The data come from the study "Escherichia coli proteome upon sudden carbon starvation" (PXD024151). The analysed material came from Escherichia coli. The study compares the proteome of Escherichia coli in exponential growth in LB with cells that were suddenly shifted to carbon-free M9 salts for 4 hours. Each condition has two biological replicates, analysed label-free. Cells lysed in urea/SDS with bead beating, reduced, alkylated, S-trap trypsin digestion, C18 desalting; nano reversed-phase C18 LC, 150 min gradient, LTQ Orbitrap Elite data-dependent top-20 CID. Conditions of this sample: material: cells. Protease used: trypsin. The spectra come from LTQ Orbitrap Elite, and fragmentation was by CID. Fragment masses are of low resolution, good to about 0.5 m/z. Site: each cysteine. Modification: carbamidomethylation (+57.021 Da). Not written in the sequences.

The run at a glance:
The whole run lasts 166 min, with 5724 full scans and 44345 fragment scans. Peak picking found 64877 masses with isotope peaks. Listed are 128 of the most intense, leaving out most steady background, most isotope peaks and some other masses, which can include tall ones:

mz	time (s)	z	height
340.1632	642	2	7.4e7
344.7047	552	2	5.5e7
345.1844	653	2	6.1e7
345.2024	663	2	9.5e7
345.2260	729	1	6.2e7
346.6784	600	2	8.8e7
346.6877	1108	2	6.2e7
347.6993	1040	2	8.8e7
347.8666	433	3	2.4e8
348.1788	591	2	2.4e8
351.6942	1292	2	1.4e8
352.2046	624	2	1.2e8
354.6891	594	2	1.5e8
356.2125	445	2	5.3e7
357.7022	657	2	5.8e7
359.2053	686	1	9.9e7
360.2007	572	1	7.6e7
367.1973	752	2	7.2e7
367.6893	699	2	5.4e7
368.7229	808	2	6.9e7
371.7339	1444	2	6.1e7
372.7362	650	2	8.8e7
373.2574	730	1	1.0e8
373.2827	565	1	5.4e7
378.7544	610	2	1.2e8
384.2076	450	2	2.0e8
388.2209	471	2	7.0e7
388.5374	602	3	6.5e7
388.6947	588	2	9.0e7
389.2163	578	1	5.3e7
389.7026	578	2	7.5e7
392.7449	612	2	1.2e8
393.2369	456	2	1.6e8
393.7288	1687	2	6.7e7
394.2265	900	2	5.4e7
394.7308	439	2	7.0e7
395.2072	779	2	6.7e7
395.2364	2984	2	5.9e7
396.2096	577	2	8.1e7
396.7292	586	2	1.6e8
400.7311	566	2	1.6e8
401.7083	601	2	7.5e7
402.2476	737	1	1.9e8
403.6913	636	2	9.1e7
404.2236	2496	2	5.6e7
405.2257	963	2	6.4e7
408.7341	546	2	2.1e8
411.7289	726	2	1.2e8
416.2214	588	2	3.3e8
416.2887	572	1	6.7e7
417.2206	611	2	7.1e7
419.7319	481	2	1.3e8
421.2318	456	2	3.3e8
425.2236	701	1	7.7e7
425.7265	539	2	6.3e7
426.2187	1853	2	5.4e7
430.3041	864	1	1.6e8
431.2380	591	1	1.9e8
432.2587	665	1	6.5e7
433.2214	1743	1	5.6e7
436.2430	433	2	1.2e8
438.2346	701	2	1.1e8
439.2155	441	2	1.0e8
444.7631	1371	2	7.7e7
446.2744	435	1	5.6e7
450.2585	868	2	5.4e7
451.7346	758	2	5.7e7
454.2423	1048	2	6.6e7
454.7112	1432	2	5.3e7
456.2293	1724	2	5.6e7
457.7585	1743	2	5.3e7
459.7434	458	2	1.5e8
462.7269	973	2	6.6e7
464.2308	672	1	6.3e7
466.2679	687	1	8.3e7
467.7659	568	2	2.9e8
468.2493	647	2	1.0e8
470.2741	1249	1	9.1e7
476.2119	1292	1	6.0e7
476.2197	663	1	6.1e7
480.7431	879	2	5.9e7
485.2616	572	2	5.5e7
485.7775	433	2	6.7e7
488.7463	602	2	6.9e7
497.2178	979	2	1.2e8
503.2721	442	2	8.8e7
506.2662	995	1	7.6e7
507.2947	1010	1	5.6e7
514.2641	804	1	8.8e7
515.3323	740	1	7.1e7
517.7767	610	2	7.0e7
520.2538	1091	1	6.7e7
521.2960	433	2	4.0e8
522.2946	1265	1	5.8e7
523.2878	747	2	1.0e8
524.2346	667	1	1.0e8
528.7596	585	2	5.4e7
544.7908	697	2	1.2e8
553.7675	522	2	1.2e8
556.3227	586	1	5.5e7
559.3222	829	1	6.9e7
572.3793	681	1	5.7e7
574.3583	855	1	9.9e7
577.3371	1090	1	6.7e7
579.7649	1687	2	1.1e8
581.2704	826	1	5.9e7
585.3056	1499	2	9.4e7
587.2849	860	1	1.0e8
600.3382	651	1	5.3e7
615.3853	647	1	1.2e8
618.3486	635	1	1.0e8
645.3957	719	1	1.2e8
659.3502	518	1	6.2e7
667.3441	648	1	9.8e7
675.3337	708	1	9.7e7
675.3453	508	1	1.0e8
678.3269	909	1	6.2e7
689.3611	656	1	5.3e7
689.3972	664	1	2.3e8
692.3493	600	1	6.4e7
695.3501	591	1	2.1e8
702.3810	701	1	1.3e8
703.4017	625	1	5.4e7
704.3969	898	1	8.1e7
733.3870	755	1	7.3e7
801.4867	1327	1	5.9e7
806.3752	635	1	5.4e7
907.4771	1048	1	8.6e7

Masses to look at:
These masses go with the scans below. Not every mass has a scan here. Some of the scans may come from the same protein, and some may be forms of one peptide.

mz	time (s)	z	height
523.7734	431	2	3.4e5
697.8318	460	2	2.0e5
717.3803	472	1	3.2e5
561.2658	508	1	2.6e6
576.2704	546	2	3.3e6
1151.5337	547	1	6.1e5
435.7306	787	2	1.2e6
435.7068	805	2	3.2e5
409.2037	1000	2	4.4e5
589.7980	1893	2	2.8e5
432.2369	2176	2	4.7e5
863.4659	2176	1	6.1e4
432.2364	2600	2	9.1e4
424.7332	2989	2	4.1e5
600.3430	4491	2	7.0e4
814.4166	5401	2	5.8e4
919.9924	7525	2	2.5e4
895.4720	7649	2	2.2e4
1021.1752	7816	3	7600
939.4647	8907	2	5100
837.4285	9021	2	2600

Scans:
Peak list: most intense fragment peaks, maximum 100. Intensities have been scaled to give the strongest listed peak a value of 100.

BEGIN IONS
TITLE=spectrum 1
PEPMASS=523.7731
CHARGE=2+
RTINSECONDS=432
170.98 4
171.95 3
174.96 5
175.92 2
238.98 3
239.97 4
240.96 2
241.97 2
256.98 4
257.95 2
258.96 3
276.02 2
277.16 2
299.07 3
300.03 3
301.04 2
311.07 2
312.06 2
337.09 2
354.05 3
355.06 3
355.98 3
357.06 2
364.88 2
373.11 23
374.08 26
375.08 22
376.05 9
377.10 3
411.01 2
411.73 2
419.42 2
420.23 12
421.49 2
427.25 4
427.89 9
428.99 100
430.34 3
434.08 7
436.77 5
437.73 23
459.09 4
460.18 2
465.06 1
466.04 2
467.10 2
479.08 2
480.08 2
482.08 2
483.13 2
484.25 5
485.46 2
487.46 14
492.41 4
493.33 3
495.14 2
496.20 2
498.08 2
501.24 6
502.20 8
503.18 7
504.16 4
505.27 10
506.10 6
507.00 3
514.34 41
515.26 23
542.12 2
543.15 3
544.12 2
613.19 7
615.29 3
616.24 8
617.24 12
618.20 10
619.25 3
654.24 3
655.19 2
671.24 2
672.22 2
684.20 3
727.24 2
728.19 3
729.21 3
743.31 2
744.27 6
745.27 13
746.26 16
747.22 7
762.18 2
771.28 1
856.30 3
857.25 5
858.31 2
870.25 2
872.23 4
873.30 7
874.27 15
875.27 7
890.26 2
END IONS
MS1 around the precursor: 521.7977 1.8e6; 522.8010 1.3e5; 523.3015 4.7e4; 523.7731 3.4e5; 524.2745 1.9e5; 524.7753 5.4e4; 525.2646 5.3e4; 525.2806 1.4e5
Ions assigned:
484.25 → b4+
613.19 → b5+
684.20 → b6+
617.24 → y6-NH3+
745.27 → y7-NH3+
514.34 → parent-H2O++
Proposed sequence: RQQAEASTR (confidence 0.98)

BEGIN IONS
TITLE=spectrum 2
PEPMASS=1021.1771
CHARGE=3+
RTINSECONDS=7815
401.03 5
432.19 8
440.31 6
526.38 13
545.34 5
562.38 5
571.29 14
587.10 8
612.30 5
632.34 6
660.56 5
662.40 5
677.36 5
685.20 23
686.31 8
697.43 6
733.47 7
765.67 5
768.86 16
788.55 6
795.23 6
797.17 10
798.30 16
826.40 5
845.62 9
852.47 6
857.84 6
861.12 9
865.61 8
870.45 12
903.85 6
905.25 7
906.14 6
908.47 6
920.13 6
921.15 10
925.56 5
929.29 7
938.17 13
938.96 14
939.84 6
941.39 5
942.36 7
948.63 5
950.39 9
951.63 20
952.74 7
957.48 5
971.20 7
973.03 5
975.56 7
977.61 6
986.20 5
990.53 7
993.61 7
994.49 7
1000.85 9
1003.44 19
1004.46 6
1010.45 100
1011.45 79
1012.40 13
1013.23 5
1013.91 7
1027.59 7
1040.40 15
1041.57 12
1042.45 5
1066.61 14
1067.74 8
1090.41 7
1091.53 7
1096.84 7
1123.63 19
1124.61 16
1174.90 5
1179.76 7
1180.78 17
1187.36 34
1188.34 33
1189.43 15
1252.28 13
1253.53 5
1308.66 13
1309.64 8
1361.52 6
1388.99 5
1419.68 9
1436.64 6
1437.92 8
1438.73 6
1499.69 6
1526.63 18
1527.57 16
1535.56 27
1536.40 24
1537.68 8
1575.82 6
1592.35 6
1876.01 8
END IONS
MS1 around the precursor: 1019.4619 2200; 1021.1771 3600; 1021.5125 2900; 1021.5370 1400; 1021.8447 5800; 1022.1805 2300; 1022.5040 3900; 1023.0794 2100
Ions assigned:
571.29 → y5+
685.20 → y6+
798.30 → y7+
1010.45 → y9+
562.38 → y10++
662.40 → y12++
1535.56 → y14+
768.86 → y14++
938.17 → y17++
941.39 → b9+
1040.40 → b10+
1187.36 → b11+
1526.63 → b14+
905.25 → b17++
1123.63 → y10+ or b21-H2O++
686.31 → y6+ 13C
1041.57 → b10+ 13C
1527.57 → b14+ 13C
1536.40 → y14+ 13C
Proposed sequence: IHTSACTVAVM(+15.99)PELPDAELPDINPADLR (confidence 0.90)

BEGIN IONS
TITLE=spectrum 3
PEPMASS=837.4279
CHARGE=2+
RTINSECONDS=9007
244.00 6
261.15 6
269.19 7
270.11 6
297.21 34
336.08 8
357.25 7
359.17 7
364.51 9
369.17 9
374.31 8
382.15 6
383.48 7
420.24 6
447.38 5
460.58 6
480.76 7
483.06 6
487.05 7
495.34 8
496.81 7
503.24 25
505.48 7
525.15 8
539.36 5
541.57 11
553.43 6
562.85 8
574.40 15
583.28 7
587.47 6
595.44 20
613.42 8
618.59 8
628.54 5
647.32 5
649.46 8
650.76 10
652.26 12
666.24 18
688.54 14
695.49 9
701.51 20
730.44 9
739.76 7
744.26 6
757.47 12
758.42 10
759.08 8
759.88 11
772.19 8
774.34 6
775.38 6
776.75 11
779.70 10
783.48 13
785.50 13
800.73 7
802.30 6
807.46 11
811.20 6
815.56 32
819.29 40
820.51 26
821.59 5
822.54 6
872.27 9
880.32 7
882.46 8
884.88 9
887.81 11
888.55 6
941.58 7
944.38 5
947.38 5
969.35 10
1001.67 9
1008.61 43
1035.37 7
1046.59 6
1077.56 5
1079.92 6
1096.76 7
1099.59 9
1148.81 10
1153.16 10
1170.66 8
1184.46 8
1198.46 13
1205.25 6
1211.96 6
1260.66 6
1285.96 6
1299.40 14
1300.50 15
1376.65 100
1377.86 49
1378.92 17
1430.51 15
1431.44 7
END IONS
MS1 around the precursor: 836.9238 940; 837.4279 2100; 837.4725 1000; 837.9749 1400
Ions assigned: no assignments
Proposed sequence: unknown

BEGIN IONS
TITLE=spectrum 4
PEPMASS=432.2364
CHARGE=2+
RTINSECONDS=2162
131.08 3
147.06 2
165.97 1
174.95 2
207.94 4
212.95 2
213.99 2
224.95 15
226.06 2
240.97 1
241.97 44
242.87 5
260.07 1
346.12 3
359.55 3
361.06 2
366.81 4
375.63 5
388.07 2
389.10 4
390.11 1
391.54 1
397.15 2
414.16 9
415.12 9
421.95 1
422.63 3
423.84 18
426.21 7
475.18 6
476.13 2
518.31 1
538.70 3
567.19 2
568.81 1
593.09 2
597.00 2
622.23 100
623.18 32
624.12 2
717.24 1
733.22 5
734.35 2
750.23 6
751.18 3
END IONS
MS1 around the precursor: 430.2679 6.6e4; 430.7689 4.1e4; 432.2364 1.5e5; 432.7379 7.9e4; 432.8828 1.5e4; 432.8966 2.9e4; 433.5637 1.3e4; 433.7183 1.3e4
Ions assigned:
147.06 → y1+
346.12 → y3+
475.18 → y4+
622.23 → y5+
750.23 → y6+
375.63 → y6++
241.97 → b2+
389.10 → b3+
733.22 → y6-NH3+
224.95 → b2-NH3+
213.99 → a2+
423.84 → parent-NH3++
390.11 → b3+ 13C
476.13 → y4+ 13C
623.18 → y5+ 13C
734.35 → y6-NH3+ 13C
751.18 → y6+ 13C
Proposed sequence: IQFEQAK (confidence 0.99)

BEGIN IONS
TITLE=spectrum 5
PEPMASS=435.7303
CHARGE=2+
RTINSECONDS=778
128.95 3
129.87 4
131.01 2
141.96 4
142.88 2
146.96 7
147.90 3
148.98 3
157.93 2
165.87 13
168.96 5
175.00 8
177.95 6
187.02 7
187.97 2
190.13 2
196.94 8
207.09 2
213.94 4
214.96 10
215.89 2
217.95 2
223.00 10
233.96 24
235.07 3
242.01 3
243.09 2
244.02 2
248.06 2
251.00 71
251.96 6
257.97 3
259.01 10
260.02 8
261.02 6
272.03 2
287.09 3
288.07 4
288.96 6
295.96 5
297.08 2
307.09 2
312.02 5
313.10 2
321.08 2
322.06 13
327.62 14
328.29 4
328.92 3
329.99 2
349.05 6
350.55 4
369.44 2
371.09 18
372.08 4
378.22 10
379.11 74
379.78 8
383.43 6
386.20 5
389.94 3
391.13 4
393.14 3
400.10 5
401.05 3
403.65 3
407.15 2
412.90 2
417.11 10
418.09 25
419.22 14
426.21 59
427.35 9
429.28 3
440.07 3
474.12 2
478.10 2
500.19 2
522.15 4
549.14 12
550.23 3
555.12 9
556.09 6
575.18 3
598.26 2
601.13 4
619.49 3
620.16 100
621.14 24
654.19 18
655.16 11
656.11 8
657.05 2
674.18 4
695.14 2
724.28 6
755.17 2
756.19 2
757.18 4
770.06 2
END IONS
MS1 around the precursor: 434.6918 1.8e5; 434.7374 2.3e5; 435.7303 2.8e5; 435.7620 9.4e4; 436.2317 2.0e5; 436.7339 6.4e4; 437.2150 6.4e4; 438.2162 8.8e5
Ions assigned:
146.96 → y1+
349.05 → y3+
549.14 → y5+
620.16 → y6+
757.18 → y7+
379.11 → y7++
251.00 → b2+
322.06 → b3+
393.14 → b4+
522.15 → b5+
724.28 → b7+
223.00 → a2+
550.23 → y5+ 13C
621.14 → y6+ 13C
Proposed sequence: IHAAEMAK (confidence 0.99)

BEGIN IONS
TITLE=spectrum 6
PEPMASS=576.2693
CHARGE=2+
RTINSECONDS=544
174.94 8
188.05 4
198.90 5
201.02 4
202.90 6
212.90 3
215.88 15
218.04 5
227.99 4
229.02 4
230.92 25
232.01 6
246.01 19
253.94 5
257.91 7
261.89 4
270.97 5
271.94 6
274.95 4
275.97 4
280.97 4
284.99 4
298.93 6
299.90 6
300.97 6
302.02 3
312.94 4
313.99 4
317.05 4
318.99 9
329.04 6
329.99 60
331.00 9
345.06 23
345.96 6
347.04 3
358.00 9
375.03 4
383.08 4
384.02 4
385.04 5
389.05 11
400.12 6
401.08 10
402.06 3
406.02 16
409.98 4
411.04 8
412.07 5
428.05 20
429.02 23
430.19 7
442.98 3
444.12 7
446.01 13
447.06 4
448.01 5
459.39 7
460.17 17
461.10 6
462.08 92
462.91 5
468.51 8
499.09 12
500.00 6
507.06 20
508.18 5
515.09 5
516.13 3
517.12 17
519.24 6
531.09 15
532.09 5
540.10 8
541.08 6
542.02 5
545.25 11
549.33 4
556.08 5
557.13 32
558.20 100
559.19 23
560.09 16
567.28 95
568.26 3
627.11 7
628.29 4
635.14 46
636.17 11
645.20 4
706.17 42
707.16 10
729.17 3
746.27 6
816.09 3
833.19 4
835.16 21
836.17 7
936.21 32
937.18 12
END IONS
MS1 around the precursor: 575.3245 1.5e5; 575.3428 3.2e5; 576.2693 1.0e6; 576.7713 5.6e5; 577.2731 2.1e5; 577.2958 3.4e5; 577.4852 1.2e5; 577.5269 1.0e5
Ions assigned:
174.94 → y1+
261.89 → y2+
318.99 → y3+
406.02 → y4+
507.06 → y5+
635.14 → y7+
706.17 → y8+
835.16 → y9+
936.21 → y10+
215.88 → b2+
317.05 → b3+
446.01 → b4+
517.12 → b5+
645.20 → b7+
833.19 → b9+
300.97 → y3-H2O+
389.05 → y4-NH3+
198.90 → b2-NH3+
298.93 → b3-H2O+
299.90 → b3-NH3+
428.05 → b4-H2O+
429.02 → b4-NH3+
499.09 → b5-H2O+
556.08 → b6-H2O+
627.11 → b7-H2O+
729.17 → b8-NH3+
567.28 → parent-H2O++
430.19 → b4-NH3+ 13C
447.06 → b4+ 13C
508.18 → y5+ 13C
628.29 → b7-H2O+ 13C
636.17 → y7+ 13C
707.16 → y8+ 13C
836.17 → y9+ 13C
937.18 → y10+ 13C
Proposed sequence: NTTEAGATSGSR (confidence 0.99)

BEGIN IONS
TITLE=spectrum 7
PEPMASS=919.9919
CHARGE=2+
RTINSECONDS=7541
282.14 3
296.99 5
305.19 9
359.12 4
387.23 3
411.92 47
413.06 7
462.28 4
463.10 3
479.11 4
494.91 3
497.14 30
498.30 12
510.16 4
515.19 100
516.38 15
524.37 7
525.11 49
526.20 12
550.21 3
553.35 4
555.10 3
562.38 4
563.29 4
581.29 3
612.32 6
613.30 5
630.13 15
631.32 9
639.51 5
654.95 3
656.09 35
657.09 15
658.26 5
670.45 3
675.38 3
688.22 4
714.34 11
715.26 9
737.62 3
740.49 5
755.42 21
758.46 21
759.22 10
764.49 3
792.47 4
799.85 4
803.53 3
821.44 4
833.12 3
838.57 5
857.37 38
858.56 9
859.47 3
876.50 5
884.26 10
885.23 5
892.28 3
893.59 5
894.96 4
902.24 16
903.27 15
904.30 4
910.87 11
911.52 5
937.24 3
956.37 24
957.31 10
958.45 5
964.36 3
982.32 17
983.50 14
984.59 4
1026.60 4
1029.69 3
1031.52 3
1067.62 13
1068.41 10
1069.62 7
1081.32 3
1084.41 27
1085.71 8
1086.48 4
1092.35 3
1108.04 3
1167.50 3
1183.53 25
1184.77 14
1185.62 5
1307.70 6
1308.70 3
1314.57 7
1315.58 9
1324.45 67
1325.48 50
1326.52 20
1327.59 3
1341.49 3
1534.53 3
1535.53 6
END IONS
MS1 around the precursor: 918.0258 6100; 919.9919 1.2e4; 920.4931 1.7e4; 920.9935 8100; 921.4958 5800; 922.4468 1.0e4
Ions assigned:
305.19 → y3+
515.19 → y5+
630.13 → y6+
758.46 → y7+
857.37 → y8+
956.37 → y9+
1084.41 → y10+
1183.53 → y11+
1314.57 → y12+
714.34 → y13++
296.99 → b3+
411.92 → b4+
525.11 → b5+
656.09 → b6+
982.32 → b9+
1081.32 → b10+
1324.45 → b12+
964.36 → b9-H2O+
497.14 → y5-H2O+ or a5+
910.87 → parent-H2O++
413.06 → b4+ 13C
516.38 → y5+ 13C
526.20 → b5+ 13C
657.09 → b6+ 13C
858.56 → y8+ 13C
957.31 → y9+ 13C
1325.48 → b12+ 13C
Proposed sequence: (-17.03)-QGQDLMVQVVKDPLGTK (confidence 0.99)

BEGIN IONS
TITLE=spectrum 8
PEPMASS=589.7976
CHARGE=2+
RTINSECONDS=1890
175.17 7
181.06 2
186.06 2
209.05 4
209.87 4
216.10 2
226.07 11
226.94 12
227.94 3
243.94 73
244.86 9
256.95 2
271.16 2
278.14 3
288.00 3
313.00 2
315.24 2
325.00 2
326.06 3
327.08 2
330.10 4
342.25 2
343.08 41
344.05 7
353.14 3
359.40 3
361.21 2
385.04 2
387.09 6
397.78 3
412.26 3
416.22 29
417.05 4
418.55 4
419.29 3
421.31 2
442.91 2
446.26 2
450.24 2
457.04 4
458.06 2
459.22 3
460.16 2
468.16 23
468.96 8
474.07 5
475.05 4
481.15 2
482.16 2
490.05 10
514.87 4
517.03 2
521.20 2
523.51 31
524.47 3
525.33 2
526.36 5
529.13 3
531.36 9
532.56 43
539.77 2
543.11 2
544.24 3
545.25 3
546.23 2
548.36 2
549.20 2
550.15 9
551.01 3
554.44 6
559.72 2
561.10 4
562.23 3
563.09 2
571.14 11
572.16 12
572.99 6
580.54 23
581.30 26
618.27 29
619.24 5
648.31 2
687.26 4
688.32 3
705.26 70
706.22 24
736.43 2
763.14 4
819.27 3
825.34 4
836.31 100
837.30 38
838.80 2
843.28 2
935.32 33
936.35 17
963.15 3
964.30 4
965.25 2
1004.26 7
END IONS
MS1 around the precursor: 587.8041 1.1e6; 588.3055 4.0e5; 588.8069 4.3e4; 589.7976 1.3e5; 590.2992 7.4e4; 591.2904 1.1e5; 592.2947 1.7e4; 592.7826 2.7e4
Ions assigned:
175.17 → y1+
416.22 → y3+
531.36 → y4+
618.27 → y5+
705.26 → y6+
836.31 → y7+
935.32 → y8+
468.16 → y8++
532.56 → y9++
243.94 → b2+
343.08 → b3+
474.07 → b4+
561.10 → b5+
648.31 → b6+
763.14 → b7+
687.26 → y6-H2O+
819.27 → y7-NH3+
226.07 → b2-H2O+
226.94 → b2-NH3+
326.06 → b3-NH3+
457.04 → b4-NH3+
543.11 → b5-H2O+
216.10 → a2+
580.54 → parent-H2O++
417.05 → y3+ 13C
619.24 → y5+ 13C
706.22 → y6+ 13C
837.30 → y7+ 13C
936.35 → y8+ 13C
Proposed sequence: DQVMSSDKLR (confidence 0.99)

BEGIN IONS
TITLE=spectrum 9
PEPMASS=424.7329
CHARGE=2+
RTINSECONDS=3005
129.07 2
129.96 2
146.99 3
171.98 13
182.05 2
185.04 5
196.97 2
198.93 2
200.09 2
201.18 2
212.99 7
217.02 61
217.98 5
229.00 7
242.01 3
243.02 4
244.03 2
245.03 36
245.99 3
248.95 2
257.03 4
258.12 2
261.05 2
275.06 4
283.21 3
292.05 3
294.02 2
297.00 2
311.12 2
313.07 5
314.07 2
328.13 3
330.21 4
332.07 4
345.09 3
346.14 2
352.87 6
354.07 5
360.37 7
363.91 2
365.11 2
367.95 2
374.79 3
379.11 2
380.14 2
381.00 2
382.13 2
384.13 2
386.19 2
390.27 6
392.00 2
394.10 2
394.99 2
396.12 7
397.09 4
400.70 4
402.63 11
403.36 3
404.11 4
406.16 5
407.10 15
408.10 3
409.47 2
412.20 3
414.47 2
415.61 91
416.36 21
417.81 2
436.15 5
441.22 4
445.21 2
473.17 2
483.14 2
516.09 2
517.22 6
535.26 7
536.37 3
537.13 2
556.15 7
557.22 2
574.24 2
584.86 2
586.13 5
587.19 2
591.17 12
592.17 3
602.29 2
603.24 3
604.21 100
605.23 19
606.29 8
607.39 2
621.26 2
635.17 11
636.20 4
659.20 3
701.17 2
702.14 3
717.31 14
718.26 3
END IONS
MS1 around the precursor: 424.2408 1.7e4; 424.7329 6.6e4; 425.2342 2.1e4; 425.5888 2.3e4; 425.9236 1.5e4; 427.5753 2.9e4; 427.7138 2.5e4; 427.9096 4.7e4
Ions assigned:
146.99 → y1+
275.06 → y2+
404.11 → y3+
517.22 → y4+
604.21 → y5+
717.31 → y6+
245.03 → b2+
332.07 → b3+
574.24 → b5+
556.15 → b5-H2O+
217.02 → a2+
415.61 → parent-H2O++
557.22 → b5-H2O+ 13C
605.23 → y5+ 13C
718.26 → y6+ 13C
Proposed sequence: MLSLEQK (confidence 0.99)

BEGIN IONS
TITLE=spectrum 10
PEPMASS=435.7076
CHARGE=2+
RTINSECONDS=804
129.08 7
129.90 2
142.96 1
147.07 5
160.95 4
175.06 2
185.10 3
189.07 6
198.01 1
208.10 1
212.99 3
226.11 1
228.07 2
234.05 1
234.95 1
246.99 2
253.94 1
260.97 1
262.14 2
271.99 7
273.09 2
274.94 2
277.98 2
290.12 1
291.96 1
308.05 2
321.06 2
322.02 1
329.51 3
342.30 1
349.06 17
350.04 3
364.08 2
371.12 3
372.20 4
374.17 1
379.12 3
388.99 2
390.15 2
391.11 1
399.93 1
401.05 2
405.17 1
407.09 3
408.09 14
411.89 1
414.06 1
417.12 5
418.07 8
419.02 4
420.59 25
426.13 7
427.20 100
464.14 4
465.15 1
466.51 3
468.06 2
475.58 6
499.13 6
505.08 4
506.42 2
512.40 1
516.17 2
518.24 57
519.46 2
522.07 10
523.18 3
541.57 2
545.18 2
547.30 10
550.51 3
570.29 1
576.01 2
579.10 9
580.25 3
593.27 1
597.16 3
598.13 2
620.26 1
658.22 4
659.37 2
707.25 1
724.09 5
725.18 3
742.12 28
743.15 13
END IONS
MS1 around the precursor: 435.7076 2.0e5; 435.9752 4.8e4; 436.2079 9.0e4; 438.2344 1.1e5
Ions assigned:
147.07 → y1+
277.98 → y2+
349.06 → y3+
464.14 → y4+
579.10 → y5+
742.12 → y6+
407.09 → b3+
522.07 → b4+
129.08 → y1-H2O+
505.08 → b4-NH3+
379.12 → a3+
350.04 → y3+ 13C
465.15 → y4+ 13C
523.18 → b4+ 13C
580.25 → y5+ 13C
743.15 → y6+ 13C
Proposed sequence: KYDDAMK (confidence 0.99)

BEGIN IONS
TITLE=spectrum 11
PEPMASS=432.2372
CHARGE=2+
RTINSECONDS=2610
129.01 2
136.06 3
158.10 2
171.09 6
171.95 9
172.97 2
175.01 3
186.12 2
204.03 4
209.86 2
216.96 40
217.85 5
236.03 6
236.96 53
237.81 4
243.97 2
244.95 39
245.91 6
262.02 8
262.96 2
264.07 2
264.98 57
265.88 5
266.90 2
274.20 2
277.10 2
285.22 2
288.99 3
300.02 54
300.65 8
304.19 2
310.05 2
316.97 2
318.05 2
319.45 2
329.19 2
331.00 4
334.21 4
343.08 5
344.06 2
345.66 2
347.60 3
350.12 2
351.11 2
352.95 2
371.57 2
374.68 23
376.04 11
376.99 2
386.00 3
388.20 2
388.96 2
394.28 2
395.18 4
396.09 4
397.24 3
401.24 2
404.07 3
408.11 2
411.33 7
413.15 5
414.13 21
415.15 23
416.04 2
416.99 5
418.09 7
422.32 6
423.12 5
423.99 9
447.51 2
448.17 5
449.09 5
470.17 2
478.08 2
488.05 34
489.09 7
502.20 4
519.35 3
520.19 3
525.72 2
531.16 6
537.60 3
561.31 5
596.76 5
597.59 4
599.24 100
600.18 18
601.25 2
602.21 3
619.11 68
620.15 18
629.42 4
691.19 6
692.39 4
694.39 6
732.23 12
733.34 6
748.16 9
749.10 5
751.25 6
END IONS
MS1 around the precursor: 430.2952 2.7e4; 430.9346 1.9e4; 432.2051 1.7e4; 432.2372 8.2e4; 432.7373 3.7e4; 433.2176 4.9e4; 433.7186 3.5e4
Ions assigned:
376.04 → y3+
488.05 → b4+
376.99 → y3+ 13C
Proposed sequence: FNIINDK (confidence 0.85)

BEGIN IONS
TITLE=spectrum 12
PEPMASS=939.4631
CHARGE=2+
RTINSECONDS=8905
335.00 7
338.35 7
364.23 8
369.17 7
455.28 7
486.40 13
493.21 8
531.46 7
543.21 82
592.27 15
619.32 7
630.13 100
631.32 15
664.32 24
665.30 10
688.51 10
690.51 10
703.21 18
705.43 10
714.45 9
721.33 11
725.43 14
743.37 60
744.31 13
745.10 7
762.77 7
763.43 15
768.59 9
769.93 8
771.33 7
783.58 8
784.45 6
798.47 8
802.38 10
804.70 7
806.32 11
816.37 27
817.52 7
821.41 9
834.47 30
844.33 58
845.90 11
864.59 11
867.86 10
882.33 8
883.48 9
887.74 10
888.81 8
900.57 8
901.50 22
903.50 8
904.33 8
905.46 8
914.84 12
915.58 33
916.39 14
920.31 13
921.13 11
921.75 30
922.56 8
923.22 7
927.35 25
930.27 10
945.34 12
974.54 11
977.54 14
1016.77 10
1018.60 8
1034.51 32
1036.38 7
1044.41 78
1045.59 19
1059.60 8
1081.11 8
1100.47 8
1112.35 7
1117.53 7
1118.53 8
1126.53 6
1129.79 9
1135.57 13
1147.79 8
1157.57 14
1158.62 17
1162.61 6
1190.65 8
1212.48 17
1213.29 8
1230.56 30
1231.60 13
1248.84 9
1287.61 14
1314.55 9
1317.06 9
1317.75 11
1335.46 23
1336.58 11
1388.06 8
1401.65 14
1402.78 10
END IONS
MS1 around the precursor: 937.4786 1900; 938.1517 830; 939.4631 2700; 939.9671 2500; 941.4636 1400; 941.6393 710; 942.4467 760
Ions assigned:
543.21 → y7+
630.13 → y8+
743.37 → y9+
844.33 → y10+
945.34 → y11+
1044.41 → y12+
1157.57 → y13+
1401.65 → y15+
364.23 → b3+
592.27 → b5+
721.33 → b6+
834.47 → b7+
1034.51 → b9+
1135.57 → b10+
1335.46 → b12+
703.21 → b6-H2O+
816.37 → b7-H2O+
915.58 → b8-H2O+
1117.53 → b10-H2O+
1230.56 → b11-H2O+
930.27 → parent-H2O++
631.32 → y8+ 13C
744.31 → y9+ 13C
817.52 → b7-H2O+ 13C
916.39 → b8-H2O+ 13C
1045.59 → y12+ 13C
1231.60 → b11-H2O+ 13C
1336.58 → b12+ 13C
1402.78 → y15+ 13C
Proposed sequence: TFDLDELVTTLSGGN(-17.03)GAGK (confidence 0.70)

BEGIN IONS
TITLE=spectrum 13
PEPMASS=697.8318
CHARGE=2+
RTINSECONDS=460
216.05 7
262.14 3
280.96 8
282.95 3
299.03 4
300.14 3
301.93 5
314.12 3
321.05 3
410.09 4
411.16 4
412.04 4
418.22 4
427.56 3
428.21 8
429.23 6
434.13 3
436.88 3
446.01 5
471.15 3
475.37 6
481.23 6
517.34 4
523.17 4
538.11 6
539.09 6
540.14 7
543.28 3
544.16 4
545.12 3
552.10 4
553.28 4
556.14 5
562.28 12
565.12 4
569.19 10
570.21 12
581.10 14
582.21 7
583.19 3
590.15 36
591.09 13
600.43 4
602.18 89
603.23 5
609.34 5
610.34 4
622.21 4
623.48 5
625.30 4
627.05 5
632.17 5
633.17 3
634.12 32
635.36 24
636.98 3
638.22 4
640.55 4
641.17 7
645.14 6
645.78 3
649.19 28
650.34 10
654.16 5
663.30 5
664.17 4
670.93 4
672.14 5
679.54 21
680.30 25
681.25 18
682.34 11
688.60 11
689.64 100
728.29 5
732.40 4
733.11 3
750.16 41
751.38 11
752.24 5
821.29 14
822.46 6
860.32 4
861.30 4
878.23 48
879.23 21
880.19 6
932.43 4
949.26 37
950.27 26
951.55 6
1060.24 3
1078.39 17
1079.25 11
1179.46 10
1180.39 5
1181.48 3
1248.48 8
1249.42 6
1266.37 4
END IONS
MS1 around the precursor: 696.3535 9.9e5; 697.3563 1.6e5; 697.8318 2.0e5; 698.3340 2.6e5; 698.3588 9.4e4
Relative to scan 6, this peptide measures about 243.12 Da heavier. The peaks in common include scan 6's b2+, b4+ and b7+. Moved by the same mass: that scan's y3+ to 562.28 (y5+ here), y4+ to 649.19 (y6+ here), y5+ to 750.16 (y7+ here), y7+ to 878.23 (y9+ here), y8+ to 949.26 (y10+ here).
Ions assigned:
262.14 → y2+
562.28 → y5+
649.19 → y6+
750.16 → y7+
821.29 → y8+
878.23 → y9+
949.26 → y10+
1078.39 → y11+
1179.46 → y12+
590.15 → y12++
216.05 → b2+
446.01 → b4+
645.14 → b7+
1248.48 → b13+
544.16 → y5-H2O+
860.32 → y9-H2O+
861.30 → y9-NH3+
299.03 → b3-H2O+
428.21 → b4-H2O+
556.14 → b6-H2O+
728.29 → b8-H2O+
688.60 → parent-H2O++
689.64 → parent-NH3++
650.34 → y6+ 13C
822.46 → y8+ 13C
879.23 → y9+ 13C
950.27 → y10+ 13C
1079.25 → y11+ 13C
1180.39 → y12+ 13C
1249.42 → b13+ 13C
Proposed sequence: NTTEAGATSGSRDK (confidence 0.99)

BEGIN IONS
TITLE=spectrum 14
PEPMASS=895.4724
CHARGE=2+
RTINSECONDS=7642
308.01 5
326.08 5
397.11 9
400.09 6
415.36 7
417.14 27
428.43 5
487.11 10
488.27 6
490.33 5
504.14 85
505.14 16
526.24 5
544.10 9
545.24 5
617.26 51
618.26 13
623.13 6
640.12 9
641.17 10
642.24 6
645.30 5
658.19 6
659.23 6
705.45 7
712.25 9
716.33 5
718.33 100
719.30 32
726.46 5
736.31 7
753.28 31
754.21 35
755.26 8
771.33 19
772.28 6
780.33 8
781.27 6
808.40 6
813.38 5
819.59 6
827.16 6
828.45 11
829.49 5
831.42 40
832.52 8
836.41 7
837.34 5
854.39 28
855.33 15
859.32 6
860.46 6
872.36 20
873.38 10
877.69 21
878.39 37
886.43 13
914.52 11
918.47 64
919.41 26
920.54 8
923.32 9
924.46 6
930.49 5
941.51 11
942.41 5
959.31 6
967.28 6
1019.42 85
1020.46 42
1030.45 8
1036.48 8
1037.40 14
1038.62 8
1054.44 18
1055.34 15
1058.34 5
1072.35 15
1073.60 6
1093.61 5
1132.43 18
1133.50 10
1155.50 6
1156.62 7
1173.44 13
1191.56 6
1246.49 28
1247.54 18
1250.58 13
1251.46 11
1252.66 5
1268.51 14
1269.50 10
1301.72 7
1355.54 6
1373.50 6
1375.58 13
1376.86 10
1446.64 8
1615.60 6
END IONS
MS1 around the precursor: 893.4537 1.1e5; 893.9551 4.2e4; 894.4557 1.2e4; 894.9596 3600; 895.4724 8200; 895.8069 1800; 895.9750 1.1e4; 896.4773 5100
Ions assigned:
417.14 → y4+
504.14 → y5+
617.26 → y6+
718.33 → y7+
831.42 → y8+
918.47 → y9+
1019.42 → y10+
1132.43 → y11+
1246.49 → y12+
1375.58 → y13+
1446.64 → y14+
780.33 → y15++
544.10 → b5+
658.19 → b6+
771.33 → b7+
872.36 → b8+
959.31 → b9+
1072.35 → b10+
1173.44 → b11+
1373.50 → b13+
1615.60 → b16+
400.09 → y4-NH3+
487.11 → y5-NH3+
813.38 → y8-H2O+
326.08 → b3-H2O+
397.11 → b4-H2O+
526.24 → b5-H2O+
640.12 → b6-H2O+
641.17 → b6-NH3+
753.28 → b7-H2O+
754.21 → b7-NH3+
854.39 → b8-H2O+
1054.44 → b10-H2O+
1155.50 → b11-H2O+
1156.62 → b11-NH3+
1268.51 → b12-H2O+
1355.54 → b13-H2O+
886.43 → parent-H2O++
505.14 → y5+ 13C
618.26 → y6+ 13C
719.30 → y7+ 13C
755.26 → b7-NH3+ 13C
772.28 → b7+ 13C
832.52 → y8+ 13C
873.38 → b8+ 13C
919.41 → y9+ 13C
1020.46 → y10+ 13C
1055.34 → b10-H2O+ 13C
1133.50 → y11+ 13C
1247.54 → y12+ 13C
1269.50 → b12-H2O+ 13C
Proposed sequence: ETLAENLTSLTLSNGAR (confidence 0.99)

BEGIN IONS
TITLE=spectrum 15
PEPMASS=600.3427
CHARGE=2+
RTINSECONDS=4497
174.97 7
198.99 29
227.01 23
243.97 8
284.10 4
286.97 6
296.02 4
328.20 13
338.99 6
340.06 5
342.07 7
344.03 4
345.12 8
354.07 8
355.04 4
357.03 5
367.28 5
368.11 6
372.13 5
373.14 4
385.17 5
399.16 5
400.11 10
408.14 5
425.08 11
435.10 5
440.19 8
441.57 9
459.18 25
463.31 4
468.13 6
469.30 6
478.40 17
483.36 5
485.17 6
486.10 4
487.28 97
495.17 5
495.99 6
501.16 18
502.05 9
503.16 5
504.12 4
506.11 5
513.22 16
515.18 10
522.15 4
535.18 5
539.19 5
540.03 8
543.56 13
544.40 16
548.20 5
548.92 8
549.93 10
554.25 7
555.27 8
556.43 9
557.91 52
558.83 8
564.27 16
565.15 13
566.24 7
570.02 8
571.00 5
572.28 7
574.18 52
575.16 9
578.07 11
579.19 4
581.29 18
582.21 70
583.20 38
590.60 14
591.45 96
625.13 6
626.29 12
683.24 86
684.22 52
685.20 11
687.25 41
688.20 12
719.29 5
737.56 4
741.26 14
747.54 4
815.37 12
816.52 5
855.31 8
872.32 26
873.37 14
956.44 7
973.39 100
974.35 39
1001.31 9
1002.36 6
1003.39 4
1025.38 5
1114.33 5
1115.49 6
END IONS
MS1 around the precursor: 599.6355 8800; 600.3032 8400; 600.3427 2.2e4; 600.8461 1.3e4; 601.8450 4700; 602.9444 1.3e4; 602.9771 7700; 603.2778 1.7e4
Ions assigned:
174.97 → y1+
345.12 → y3+
459.18 → y4+
574.18 → y5+
687.25 → y6+
815.37 → y7+
408.14 → y7++
872.32 → y8+
973.39 → y9+
487.28 → y9++
227.01 → b2+
328.20 → b3+
385.17 → b4+
513.22 → b5+
626.29 → b6+
741.26 → b7+
1025.38 → b10+
956.44 → y9-NH3+
495.17 → b5-H2O+
198.99 → a2+
485.17 → a5+
591.45 → parent-H2O++
575.16 → y5+ 13C
688.20 → y6+ 13C
816.52 → y7+ 13C
873.37 → y8+ 13C
974.35 → y9+ 13C
Proposed sequence: LITGQLDNGLR (confidence 0.99)

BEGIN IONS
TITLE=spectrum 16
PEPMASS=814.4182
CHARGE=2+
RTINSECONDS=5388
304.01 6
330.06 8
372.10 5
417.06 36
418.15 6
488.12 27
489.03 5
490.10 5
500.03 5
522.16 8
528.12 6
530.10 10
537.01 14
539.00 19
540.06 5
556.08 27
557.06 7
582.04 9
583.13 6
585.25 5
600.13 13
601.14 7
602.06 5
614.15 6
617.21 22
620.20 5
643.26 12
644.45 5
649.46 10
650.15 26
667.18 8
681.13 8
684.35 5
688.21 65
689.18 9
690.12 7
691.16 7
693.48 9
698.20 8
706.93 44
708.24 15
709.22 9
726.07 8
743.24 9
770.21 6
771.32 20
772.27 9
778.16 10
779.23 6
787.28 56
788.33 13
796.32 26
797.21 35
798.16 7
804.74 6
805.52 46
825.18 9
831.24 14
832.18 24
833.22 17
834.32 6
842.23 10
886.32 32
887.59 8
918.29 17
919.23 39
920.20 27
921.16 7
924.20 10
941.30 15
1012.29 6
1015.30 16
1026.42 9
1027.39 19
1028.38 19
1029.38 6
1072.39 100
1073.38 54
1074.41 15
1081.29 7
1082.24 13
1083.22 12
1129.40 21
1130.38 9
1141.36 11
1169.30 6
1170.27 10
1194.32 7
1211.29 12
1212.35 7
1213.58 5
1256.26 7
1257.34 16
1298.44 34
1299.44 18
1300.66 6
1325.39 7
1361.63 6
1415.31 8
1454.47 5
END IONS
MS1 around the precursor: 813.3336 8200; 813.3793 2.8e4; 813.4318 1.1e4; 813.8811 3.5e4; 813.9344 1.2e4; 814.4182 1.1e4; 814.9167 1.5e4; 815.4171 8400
Ions assigned:
417.06 → y3+
530.10 → y4+
643.26 → y5+
771.32 → y6+
918.29 → y7+
488.12 → y8++
1072.39 → y9+
1298.44 → y11+
706.93 → y12++
330.06 → b3+
556.08 → b5+
1325.39 → b12+
539.00 → b5-NH3+
1081.29 → b10-NH3+
528.12 → a5+
805.52 → parent-H2O++
418.15 → y3+ 13C
540.06 → b5-NH3+ 13C
557.06 → b5+ 13C
644.45 → y5+ 13C
772.27 → y6+ 13C
1073.38 → y9+ 13C
1299.44 → y11+ 13C
Proposed sequence: TNNPEPGFQLINQR (confidence 0.99)

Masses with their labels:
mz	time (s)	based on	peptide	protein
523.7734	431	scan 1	RQQAEASTR	prfA
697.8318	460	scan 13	NTTEAGATSGSRDK	mukB
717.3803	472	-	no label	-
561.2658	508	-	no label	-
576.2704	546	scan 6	NTTEAGATSGSR	mukB
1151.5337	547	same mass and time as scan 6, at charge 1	NTTEAGATSGSR	mukB
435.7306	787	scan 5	IHAAEMAK	prfA
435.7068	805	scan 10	KYDDAMK	ybjI
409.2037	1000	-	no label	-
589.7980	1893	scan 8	DQVMSSDKLR	wecB
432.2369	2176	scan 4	IQFEQAK	mukB
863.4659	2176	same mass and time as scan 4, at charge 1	IQFEQAK	mukB
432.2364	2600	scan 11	FNIINDK	pqqL
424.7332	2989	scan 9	MLSLEQK	mukB
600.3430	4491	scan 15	LITGQLDNGLR	pqqL
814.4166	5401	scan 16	TNNPEPGFQLINQR	pqqL
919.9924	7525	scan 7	(-17.03)-QGQDLMVQVVKDPLGTK	rng
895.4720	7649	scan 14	ETLAENLTSLTLSNGAR	pqqL
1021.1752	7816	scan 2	IHTSACTVAVM(+15.99)PELPDAELPDINPADLR	prfA
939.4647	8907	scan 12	TFDLDELVTTLSGGN(-17.03)GAGK (uncertain)	mukB, if the peptide is right
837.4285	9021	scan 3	no label	-

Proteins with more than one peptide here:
- Scans 1, 2 and 5: 3 peptides of Peptide chain release factor 1 (prfA, P0A7I2). These scans cover residues 196-223 and 278-294 of its 360 residues.
- Scans 4, 6, 9 and 13: 4 peptides of Chromosome partition protein MukB (mukB, P22523). These scans cover residues 62-75, 458-464 and 864-870 of its 1486 residues. Scan 12 may belong here too.
- Scans 11, 14, 15 and 16: 4 peptides of Probable zinc protease PqqL (pqqL, P31828). These scans cover residues 35-45, 270-276, 515-531 and 613-626 of its 931 residues.